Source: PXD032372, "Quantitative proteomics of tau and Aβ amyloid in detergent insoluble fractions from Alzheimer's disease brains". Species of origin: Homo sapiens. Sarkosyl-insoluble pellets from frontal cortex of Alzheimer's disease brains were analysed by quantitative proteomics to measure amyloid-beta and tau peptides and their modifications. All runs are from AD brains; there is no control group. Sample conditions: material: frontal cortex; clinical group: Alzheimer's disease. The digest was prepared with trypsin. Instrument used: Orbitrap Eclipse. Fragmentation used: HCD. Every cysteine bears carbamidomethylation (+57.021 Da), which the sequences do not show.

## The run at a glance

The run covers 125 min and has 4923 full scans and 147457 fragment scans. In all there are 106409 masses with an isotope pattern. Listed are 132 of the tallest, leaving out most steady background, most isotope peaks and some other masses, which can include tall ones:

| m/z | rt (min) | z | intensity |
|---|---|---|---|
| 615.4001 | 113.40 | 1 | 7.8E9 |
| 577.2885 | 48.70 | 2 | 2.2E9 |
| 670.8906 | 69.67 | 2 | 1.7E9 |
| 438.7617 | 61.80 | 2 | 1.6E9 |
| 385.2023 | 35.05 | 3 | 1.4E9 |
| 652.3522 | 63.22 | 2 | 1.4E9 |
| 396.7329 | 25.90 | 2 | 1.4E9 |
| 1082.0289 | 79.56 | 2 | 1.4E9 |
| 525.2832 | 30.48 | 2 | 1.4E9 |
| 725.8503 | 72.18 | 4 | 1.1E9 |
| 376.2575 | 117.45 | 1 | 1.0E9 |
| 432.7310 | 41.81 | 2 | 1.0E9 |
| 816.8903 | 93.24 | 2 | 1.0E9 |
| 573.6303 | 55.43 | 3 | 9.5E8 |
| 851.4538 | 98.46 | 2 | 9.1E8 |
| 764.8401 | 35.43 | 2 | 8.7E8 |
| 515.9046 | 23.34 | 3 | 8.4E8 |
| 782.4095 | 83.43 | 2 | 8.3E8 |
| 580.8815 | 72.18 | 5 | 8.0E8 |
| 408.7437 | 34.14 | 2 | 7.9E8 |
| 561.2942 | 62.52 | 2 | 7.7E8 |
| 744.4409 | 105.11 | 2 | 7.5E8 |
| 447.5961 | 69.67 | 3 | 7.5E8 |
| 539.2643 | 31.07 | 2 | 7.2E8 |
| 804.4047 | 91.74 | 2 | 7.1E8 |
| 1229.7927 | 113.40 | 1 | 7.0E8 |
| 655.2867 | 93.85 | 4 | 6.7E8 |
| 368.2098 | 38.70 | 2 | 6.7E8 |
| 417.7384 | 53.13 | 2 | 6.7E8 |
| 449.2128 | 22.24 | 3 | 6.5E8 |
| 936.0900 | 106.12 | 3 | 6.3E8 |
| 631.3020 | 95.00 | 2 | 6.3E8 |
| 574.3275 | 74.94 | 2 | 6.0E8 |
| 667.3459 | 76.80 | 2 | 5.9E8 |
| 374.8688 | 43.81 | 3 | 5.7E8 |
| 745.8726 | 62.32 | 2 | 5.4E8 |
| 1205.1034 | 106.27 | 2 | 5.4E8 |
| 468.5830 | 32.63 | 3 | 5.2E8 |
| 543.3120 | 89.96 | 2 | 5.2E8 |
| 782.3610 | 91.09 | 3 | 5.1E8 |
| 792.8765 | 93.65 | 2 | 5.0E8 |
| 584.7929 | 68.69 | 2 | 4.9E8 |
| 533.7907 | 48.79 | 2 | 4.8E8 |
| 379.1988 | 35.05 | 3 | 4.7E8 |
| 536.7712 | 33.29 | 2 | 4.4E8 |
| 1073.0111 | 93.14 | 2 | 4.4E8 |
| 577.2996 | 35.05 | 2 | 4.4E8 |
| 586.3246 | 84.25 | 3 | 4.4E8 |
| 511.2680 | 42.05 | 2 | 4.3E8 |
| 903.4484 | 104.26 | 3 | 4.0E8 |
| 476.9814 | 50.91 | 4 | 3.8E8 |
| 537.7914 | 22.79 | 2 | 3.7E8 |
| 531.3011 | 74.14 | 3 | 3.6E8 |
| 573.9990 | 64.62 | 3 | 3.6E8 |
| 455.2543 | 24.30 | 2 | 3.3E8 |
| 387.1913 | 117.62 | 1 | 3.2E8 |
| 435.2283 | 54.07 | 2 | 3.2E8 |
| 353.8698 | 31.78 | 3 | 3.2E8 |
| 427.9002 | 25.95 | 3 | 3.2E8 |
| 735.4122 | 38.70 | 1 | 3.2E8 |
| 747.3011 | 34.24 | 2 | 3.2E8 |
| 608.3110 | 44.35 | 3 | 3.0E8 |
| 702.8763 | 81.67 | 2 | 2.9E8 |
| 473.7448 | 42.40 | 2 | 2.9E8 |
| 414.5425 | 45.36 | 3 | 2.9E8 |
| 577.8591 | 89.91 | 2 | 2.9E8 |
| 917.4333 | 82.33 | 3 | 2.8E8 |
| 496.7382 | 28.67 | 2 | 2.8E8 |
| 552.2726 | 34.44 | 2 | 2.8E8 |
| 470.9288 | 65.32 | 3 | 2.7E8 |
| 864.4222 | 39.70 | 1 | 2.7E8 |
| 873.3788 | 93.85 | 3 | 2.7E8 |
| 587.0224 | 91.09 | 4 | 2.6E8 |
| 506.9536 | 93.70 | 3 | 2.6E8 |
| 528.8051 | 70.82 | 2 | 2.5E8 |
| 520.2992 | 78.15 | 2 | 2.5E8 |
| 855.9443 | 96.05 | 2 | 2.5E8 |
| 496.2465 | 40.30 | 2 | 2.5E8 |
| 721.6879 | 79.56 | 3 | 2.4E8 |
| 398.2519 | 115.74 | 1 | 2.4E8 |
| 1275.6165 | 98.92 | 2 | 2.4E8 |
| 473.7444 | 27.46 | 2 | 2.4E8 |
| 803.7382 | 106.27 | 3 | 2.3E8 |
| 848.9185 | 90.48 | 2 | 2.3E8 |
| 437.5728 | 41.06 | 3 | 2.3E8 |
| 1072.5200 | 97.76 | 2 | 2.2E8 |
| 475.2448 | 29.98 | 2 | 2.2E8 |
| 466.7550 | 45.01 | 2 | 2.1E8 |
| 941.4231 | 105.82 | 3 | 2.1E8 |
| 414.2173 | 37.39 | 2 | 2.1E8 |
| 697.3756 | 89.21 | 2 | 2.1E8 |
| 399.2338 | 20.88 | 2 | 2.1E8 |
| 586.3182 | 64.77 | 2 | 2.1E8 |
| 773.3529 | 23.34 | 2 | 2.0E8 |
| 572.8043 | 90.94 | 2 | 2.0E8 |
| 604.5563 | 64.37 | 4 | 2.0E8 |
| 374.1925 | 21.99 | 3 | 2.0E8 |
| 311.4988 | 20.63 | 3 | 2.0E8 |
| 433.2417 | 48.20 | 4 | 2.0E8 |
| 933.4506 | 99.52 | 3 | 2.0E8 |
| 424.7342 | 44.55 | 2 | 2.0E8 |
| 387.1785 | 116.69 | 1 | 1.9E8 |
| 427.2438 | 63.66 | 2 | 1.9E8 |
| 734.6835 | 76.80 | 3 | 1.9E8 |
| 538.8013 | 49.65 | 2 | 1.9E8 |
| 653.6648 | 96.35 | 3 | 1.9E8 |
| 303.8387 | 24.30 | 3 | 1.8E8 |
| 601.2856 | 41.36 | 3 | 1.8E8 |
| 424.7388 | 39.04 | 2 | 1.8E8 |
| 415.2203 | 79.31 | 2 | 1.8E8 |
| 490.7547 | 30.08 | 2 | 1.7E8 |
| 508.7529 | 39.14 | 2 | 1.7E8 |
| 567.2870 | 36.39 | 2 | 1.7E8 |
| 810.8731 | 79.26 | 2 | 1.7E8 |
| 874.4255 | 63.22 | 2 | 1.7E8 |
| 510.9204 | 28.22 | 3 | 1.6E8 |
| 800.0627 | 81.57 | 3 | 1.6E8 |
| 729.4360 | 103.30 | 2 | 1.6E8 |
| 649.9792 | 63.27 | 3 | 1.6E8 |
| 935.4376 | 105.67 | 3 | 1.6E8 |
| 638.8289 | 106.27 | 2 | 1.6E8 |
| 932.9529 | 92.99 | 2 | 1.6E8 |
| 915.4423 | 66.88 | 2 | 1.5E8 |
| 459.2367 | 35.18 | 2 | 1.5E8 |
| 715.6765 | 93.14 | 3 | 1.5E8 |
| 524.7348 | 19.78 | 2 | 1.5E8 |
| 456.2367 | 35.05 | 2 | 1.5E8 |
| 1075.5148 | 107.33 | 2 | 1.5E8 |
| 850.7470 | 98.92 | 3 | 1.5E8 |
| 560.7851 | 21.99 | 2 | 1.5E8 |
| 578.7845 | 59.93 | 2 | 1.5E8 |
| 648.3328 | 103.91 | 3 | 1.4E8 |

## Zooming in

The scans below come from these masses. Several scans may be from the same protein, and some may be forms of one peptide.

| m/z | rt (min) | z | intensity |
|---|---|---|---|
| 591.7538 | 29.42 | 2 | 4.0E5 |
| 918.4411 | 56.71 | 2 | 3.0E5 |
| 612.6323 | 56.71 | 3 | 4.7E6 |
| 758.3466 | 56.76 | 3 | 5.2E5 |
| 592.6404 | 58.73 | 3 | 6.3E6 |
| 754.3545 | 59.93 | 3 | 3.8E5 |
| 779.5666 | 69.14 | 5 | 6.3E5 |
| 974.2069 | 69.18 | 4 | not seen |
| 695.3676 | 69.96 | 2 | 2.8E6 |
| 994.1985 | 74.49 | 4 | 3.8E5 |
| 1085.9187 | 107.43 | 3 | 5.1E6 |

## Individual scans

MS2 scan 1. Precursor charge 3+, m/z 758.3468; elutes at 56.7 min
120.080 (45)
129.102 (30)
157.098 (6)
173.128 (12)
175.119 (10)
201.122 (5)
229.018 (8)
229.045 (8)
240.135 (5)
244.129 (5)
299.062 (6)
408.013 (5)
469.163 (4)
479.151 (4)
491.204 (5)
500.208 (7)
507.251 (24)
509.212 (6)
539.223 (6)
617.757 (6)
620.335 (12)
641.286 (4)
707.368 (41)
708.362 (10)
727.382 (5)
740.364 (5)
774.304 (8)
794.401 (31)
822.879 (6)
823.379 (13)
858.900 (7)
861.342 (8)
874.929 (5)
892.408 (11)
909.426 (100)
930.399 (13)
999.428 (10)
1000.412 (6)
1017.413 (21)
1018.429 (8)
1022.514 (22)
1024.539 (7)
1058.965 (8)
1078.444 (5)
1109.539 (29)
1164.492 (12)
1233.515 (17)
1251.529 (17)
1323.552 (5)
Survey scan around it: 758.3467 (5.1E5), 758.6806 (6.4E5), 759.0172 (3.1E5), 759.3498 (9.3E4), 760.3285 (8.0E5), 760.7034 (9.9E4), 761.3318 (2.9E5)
Annotated peaks:
175.119 y1
507.251 y5
620.335 y6
707.368 y7
794.401 y8
909.426 y9
1022.514 y10
1109.539 y11
1058.965 y20^2+
157.098 b2
244.129 b3
930.399 b9
1017.413 b10
509.212 b10^2+
1164.492 b11
1251.529 b12
892.408 y9-NH3
500.208 b10-H2O^2+
1233.515 b12-H2O
617.757 b12-NH3^2+
129.102 a2
173.128 int SL-CO
201.122 int SL
120.080 F immonium
Best candidate: GVSGDRDENSFSLN[Deamidated]SSISSSAR
How sure: 0.99
Source protein: Microtubule-associated protein 2 (MAP2, P11137)

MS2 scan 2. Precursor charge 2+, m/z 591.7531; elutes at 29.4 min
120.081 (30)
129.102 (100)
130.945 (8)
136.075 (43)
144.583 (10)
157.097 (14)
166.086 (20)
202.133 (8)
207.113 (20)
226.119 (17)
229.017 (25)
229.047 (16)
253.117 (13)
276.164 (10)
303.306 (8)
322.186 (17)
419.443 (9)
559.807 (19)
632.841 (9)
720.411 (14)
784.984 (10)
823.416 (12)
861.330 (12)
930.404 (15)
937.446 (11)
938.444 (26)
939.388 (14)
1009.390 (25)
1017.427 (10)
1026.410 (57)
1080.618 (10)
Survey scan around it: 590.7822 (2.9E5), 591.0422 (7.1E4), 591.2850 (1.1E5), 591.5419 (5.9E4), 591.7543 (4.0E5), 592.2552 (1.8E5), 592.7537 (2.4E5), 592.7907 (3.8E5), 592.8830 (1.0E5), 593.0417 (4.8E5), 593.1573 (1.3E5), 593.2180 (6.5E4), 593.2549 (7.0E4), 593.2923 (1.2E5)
Relative to scan 1, the neutral mass is about 1090.53 Da lighter. The peaks in common include that scan's b2, b9 and b10.
Annotated peaks:
166.086 y1
253.117 y2
939.388 y8
1026.410 y9
157.097 b2
930.404 b9
1017.427 b10
1009.390 y9-NH3
226.119 b3-H2O
129.102 a2
120.081 F immonium
Best candidate: GVSGDRDENSF
How sure: 0.75
Close rivals: anything else - 0.25
Source protein: Microtubule-associated protein 2 (MAP2, P11137), if the peptide is right

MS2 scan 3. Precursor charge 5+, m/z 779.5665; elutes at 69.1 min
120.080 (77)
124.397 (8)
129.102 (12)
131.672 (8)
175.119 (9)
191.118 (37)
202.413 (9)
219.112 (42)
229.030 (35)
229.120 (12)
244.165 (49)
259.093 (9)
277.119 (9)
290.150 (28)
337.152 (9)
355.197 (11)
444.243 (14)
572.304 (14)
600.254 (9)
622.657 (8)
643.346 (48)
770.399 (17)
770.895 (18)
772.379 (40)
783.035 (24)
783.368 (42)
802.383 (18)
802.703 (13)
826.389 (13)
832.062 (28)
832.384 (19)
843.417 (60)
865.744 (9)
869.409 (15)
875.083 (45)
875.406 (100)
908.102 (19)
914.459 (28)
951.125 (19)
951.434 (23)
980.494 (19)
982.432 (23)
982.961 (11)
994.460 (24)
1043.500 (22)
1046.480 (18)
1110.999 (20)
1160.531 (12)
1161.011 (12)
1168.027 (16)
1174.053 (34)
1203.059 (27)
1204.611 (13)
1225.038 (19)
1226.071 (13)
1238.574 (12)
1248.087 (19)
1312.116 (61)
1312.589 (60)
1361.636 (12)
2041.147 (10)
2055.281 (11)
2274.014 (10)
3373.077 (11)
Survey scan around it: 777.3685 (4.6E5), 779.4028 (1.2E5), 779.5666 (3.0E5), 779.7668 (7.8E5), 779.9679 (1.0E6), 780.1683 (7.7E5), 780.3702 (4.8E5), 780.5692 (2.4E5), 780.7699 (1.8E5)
Annotated peaks:
244.165 y2
444.243 y4
572.304 y5
643.346 y6
772.379 y7
843.417 y8
914.459 y9
1043.500 y10
1312.589 y23^2+
875.406 y23^3+
1046.480 y27^3+
219.112 b2
290.150 b3
980.494 b17^2+
1174.053 b20^2+
783.035 b20^3+
832.062 b21^3+
1312.116 b22^2+
875.083 b22^3+
1361.636 b23^2+
908.102 b23^3+
951.125 b24^3+
129.102 y1-H2O
355.197 y3-H2O
826.389 y8-NH3
869.409 b8-NH3
1238.574 b21-H2O^2+
191.118 a2
229.120 int EV
259.093 int EE
277.119 int EF
120.080 F immonium
783.368 b20^3+ isotope
Best candidate: FAALEQPEVERRPSPHDEEEFEVEEAAEAQAEPK
How sure: 0.99
Source protein: Microtubule-associated protein 2 (MAP2, P11137)

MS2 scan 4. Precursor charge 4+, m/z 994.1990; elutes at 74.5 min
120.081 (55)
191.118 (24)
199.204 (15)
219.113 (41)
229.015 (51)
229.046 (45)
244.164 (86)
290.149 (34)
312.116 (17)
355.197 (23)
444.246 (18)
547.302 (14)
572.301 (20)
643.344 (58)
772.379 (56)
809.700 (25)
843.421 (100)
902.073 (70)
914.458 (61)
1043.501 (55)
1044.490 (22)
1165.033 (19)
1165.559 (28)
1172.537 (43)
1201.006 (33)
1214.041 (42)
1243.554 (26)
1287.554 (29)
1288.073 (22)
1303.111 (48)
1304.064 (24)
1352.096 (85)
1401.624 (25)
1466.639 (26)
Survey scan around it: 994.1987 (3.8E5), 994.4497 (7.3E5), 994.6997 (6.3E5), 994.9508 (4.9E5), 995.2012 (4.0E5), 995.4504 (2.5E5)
Compared with scan 3, the neutral mass is about 79.97 Da heavier. Shared peaks include scan 3's y2, y4, y5, y6, y7, y8, y9 and y10. Shifted by that mass, divided by the ion's charge: that scan's b20^2+ to 1214.041, b20^3+ to 809.700, b22^2+ to 1352.096, b23^2+ to 1401.624.
Annotated peaks:
244.164 y2
444.246 y4
572.301 y5
643.344 y6
772.379 y7
843.421 y8
914.458 y9
1043.501 y10
1172.537 y11
219.113 b2
290.149 b3
1214.041 b20^2+
809.700 b20^3+
1287.554 b21^2+
1352.096 b22^2+
1401.624 b23^2+
355.197 y3-H2O
1165.033 b20-H3PO4^2+
1303.111 b22-H3PO4^2+
191.118 a2
120.081 F immonium
Best candidate: FAALEQPEVERRPS[Phospho]PHDEEEFEVEEAAEAQAEPK
How sure: 0.55
Close rivals: anything else - 0.45
Source protein: Microtubule-associated protein 2 (MAP2, P11137), if the peptide is right

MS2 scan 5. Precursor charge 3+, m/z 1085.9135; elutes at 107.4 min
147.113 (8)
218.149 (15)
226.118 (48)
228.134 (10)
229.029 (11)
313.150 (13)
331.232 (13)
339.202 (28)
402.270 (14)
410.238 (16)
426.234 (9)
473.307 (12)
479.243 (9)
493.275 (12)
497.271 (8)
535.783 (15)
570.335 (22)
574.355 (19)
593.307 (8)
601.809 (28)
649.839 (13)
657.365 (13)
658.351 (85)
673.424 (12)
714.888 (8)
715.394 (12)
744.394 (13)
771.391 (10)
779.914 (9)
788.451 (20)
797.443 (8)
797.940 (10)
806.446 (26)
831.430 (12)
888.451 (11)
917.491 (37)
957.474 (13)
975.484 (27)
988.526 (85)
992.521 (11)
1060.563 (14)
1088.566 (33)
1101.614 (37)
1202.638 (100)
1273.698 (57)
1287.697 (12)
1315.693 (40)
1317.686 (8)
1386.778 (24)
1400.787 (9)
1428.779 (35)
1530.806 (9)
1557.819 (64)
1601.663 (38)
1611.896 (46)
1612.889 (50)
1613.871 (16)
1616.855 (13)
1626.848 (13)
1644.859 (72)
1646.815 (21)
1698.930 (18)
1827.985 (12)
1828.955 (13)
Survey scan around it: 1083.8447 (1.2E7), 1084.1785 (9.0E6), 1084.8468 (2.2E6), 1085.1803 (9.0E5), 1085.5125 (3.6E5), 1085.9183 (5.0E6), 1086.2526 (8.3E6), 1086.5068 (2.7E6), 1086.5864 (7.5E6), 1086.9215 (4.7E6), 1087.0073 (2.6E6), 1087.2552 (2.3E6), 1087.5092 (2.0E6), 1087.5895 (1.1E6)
Annotated peaks:
147.113 y1
218.149 y2
331.232 y3
402.270 y4
473.307 y5
574.355 y6
673.424 y7
788.451 y8
917.491 y9
988.526 y10
1101.614 y11
1273.698 y13
1386.778 y14
1611.896 y16
806.446 y16^2+
1698.930 y17
570.335 b5
657.365 b6
744.394 b7
831.430 b8
888.451 b9
975.484 b10
1088.566 b11
601.809 b12^2+
1315.693 b13
658.351 b13^2+
1428.779 b14
714.888 b14^2+
1557.819 b15
1644.859 b16
797.443 y16-H2O^2+
797.940 y16-NH3^2+
957.474 b10-H2O
479.243 b10-H2O^2+
535.783 b11-H2O^2+
649.839 b13-NH3^2+
1626.848 b16-H2O
1287.697 a13
1400.787 a14
1616.855 a16
226.118 int PQ
228.134 int IN
313.150 int SPQ
339.202 int PQL
410.238 int PQLA
426.234 int SPQL
715.394 b14^2+ isotope
1612.889 y16 isotope
Best candidate: RLSNVSSSGSINLLESPQLATLAEDVTAALAK
How sure: 0.99
Source protein: Microtubule-associated protein 2 (MAP2, P11137)

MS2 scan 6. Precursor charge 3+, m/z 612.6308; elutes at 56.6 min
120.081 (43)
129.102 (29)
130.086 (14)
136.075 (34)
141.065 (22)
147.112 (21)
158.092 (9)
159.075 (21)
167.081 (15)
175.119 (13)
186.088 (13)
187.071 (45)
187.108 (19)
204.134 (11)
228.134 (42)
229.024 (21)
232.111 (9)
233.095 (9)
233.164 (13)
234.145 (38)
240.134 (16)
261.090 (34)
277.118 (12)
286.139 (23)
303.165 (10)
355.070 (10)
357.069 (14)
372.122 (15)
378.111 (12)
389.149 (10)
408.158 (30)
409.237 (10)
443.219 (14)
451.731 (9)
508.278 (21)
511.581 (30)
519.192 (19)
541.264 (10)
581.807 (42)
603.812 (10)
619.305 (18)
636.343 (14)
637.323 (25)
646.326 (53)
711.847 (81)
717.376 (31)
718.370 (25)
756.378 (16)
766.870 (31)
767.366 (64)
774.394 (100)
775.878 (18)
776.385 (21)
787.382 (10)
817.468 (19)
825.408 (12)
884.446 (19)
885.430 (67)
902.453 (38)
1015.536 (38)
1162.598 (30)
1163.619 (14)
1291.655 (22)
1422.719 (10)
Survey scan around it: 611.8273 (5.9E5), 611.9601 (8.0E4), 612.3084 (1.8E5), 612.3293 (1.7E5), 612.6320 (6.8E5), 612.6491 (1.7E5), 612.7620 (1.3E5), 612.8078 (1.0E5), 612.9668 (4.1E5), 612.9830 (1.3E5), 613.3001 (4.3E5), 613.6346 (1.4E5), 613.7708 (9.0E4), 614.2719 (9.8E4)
Annotated peaks:
147.112 y1
234.145 y2
717.376 y6
774.394 y7
902.453 y8
451.731 y8^2+
1015.536 y9
508.278 y9^2+
1162.598 y10
581.807 y10^2+
1291.655 y11
646.326 y11^2+
711.847 y12^2+
775.878 y13^2+
825.408 y14^2+
187.071 b2
286.139 b3
129.102 y1-H2O
130.086 y1-NH3
756.378 y7-H2O
884.446 y8-H2O
885.430 y8-NH3
443.219 y8-NH3^2+
637.323 y11-H2O^2+
766.870 y13-H2O^2+
767.366 y13-NH3^2+
159.075 a2
158.092 int QG-CO
186.088 int QG
228.134 int VQ
233.095 int ME-CO
261.090 int ME
277.118 int EF
389.149 int QME
408.158 int MEF
120.081 F immonium
776.385 y13^2+ isotope
Best candidate: ADVQMEFIQGPKEESK
How sure: 0.99
Source protein: Microtubule-associated protein 2 (MAP2, P11137)

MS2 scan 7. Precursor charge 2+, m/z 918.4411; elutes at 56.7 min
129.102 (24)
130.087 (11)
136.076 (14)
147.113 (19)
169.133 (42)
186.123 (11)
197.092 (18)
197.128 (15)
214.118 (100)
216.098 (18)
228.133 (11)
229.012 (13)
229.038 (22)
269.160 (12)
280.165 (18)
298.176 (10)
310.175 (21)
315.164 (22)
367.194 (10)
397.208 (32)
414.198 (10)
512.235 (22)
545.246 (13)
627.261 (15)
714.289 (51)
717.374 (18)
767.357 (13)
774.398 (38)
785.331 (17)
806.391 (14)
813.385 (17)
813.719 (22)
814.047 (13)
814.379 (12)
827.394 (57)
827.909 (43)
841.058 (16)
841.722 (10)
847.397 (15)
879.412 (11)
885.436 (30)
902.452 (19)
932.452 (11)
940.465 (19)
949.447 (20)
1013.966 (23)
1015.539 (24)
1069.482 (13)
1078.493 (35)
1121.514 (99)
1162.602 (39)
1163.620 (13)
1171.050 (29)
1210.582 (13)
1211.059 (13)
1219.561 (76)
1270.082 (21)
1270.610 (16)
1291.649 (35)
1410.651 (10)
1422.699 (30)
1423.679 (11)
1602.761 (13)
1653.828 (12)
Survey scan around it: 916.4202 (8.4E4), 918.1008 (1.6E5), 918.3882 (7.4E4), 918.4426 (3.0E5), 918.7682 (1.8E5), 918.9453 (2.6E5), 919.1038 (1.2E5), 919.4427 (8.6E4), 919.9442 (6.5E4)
The same neutral mass as scan 6, in a different charge state and at about the same time. The peaks in common include that scan's y1, y6, y7, y8, y9, y10 and y11.
Annotated peaks:
147.113 y1
717.374 y6
774.398 y7
902.452 y8
1015.539 y9
1162.602 y10
1291.649 y11
1422.699 y12
414.198 b4
545.246 b5
1602.761 b14
129.102 y1-H2O
130.087 y1-NH3
885.436 y8-NH3
767.357 y13-NH3^2+
Best candidate: ADVQMEFIQGPKEESK
How sure: 0.99
Source protein: Microtubule-associated protein 2 (MAP2, P11137)
Probably co-isolated: VNTPVSQEEDSRPSSAQLISDDSYK [z=3] - b2 214.118, y2 310.175, b3 315.164, y3 397.208, y4 512.235, y5 627.261, y6 714.289, y8 940.465

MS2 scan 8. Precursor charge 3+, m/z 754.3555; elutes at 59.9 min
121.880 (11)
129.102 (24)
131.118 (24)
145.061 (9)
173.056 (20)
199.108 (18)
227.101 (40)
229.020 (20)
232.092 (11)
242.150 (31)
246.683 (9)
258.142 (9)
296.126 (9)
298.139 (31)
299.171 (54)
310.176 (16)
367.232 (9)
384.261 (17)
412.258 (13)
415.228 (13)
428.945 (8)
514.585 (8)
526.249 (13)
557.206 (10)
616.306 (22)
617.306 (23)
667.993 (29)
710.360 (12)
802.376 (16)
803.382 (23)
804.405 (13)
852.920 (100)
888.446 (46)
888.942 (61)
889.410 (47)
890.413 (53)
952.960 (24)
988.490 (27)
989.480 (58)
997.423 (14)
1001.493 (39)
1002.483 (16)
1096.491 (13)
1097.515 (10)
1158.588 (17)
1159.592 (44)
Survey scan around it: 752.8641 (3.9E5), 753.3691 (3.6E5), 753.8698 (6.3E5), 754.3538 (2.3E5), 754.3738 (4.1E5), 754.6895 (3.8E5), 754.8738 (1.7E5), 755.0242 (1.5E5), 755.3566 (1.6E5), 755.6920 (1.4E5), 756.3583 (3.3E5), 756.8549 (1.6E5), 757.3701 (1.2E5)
Annotated peaks:
310.176 y2
526.249 y4
710.360 y6
804.405 y14^2+
852.920 y15^2+
888.446 y16^2+
952.960 y17^2+
1001.493 y18^2+
667.993 y18^3+
173.056 b2
129.102 y1-H2O
145.061 a2
232.092 a3
298.139 int PEA
888.942 y16^2+ isotope
Best candidate: DGSPEAPASPEREEVALSEYK
How sure: 0.90
Source protein: Microtubule-associated protein 2 (MAP2, P11137)

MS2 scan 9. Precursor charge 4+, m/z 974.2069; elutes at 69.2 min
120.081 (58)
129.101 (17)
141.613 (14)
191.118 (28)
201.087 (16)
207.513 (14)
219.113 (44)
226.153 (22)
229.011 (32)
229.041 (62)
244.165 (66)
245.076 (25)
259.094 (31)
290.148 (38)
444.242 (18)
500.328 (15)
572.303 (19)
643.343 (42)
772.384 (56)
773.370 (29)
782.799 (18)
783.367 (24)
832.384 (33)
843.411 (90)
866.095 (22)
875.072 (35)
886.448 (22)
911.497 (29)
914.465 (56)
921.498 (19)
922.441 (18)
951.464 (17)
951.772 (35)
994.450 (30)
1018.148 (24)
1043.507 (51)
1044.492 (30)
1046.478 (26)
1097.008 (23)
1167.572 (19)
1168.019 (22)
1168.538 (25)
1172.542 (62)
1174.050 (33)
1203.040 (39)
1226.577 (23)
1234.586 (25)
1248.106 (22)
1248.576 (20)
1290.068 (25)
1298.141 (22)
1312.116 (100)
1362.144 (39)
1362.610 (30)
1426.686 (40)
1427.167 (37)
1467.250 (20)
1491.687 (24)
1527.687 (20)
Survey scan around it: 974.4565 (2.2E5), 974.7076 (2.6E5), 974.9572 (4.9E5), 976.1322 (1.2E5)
Same neutral mass as scan 3, in a different charge state and at about the same time. Recurring here: that scan's y4, y5, y6, y7, y8, y9, y10 and y27^3+.
Annotated peaks:
244.165 y2
444.242 y4
572.303 y5
643.343 y6
772.384 y7
843.411 y8
914.465 y9
1043.507 y10
1172.542 y11
1046.478 y27^3+
219.113 b2
290.148 b3
1174.050 b20^2+
1312.116 b22^2+
875.072 b22^3+
129.101 y1-H2O
226.153 y2-H2O
191.118 a2
201.087 int EA
245.076 int DE
259.094 int EE
120.081 F immonium
Best candidate: FAALEQPEVERRPSPHDEEEFEVEEAAEAQAEPK
How sure: 0.90
Source protein: Microtubule-associated protein 2 (MAP2, P11137)

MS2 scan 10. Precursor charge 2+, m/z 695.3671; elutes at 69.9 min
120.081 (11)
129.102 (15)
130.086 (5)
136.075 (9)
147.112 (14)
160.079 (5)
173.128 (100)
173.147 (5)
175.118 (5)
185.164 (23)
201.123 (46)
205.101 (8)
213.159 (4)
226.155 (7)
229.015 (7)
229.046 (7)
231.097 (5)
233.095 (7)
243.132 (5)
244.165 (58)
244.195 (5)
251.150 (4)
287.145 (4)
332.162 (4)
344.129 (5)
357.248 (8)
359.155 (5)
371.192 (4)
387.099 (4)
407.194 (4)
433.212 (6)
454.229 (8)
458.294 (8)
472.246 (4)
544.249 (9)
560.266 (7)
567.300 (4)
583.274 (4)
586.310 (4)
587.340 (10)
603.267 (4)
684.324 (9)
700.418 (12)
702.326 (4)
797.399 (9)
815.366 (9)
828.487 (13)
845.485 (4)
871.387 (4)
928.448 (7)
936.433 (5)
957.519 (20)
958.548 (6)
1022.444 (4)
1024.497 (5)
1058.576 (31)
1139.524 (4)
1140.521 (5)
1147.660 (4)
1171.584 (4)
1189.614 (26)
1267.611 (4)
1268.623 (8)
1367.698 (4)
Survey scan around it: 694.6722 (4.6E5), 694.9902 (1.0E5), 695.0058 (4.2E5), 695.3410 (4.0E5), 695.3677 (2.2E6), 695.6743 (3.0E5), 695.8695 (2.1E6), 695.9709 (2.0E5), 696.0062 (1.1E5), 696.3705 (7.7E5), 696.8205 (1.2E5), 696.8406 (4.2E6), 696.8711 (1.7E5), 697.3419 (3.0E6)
Annotated peaks:
147.112 y1
244.165 y2
357.248 y3
458.294 y4
587.340 y5
700.418 y6
828.487 y7
957.519 y8
1058.576 y9
1189.614 y10
201.123 b2
332.162 b3
433.212 b4
129.102 y1-H2O
130.086 y1-NH3
226.155 y2-H2O
1171.584 y10-H2O
586.310 y10-H2O^2+
544.249 b5-H2O
173.128 a2
205.101 int MT-CO
231.097 int TE
233.095 int MT
243.132 int LE
359.155 int TEQ
371.192 int EQL
Best candidate: SIMTEQLETIPK
How sure: 0.99
Source protein: Microtubule-associated protein 2 (MAP2, P11137)

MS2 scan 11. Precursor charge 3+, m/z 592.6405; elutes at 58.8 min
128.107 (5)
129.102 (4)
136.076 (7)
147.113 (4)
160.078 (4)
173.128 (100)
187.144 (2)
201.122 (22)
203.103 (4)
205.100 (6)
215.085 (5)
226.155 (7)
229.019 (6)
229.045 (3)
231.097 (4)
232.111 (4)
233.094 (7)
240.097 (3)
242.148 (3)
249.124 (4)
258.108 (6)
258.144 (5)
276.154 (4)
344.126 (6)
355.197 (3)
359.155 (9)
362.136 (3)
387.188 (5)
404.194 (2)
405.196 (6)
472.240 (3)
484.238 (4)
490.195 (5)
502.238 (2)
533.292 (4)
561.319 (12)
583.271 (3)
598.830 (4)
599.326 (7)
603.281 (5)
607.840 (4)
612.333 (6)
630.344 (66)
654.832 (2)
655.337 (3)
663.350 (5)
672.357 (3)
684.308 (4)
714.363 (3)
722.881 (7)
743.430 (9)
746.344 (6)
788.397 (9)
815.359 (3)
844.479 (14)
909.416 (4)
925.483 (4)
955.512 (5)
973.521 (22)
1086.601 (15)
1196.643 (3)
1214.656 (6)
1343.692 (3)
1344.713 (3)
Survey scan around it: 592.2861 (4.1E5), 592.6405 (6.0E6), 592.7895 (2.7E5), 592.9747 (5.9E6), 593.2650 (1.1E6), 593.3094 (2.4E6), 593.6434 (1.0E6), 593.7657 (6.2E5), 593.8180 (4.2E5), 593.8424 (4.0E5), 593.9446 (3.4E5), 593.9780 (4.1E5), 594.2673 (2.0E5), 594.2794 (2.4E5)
Against scan 10, this peptide measures about 386.18 Da heavier. Recurring here: scan 10's b2 and y1. Shifted by that mass: scan 10's y2 to 630.344 (y5 here), y3 to 743.430 (y6 here), y4 to 844.479 (y7 here), y5 to 973.521 (y8 here), y6 to 1086.601 (y9 here).
Annotated peaks:
147.113 y1
276.154 y2
405.196 y3
203.103 y3^2+
533.292 y4
630.344 y5
743.430 y6
844.479 y7
973.521 y8
1086.601 y9
1214.656 y10
607.840 y10^2+
1343.692 y11
672.357 y11^2+
722.881 y12^2+
788.397 y13^2+
201.122 b2
129.102 y1-H2O
258.144 y2-H2O
387.188 y3-H2O
612.333 y5-H2O
955.512 y8-H2O
1196.643 y10-H2O
598.830 y10-H2O^2+
599.326 y10-NH3^2+
663.350 y11-H2O^2+
714.363 y12-NH3^2+
173.128 a2
205.100 int MT-CO
215.085 int MT-H2O
226.155 int PK
231.097 int TE
233.094 int MT
240.097 int EQ-H2O
242.148 int QL
258.108 int EQ
344.126 int MTE-H2O
355.197 int PKE
359.155 int TEQ
362.136 int MTE
472.240 int TEQL
484.238 int PKEE
490.195 int MTEQ
Best candidate: SIMTEQLETIPKEEK
How sure: 0.99
Source protein: Microtubule-associated protein 2 (MAP2, P11137)

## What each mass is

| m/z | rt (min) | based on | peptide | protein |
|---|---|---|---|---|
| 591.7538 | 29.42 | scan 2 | GVSGDRDENSF (uncertain) | MAP2, if the peptide is right |
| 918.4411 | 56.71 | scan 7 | ADVQMEFIQGPKEESK | MAP2 |
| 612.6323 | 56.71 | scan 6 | ADVQMEFIQGPKEESK | MAP2 |
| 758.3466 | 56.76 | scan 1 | GVSGDRDENSFSLN[Deamidated]SSISSSAR | MAP2 |
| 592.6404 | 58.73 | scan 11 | SIMTEQLETIPKEEK | MAP2 |
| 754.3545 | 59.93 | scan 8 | DGSPEAPASPEREEVALSEYK | MAP2 |
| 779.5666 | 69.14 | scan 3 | FAALEQPEVERRPSPHDEEEFEVEEAAEAQAEPK | MAP2 |
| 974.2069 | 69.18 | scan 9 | FAALEQPEVERRPSPHDEEEFEVEEAAEAQAEPK | MAP2 |
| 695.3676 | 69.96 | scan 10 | SIMTEQLETIPK | MAP2 |
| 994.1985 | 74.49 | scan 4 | FAALEQPEVERRPS[Phospho]PHDEEEFEVEEAAEAQAEPK (uncertain) | MAP2, if the peptide is right |
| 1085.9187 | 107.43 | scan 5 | RLSNVSSSGSINLLESPQLATLAEDVTAALAK | MAP2 |

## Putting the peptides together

- Scans 1, 3, 5, 6, 7, 8, 9, 10 and 11: 7 peptides of Microtubule-associated protein 2 (MAP2, P11137). These scans cover residues 1190-1205, 1311-1365, 1398-1412, 1553-1574 and 1793-1824 of its 1827 residues. Scans 2 and 4 may belong here too.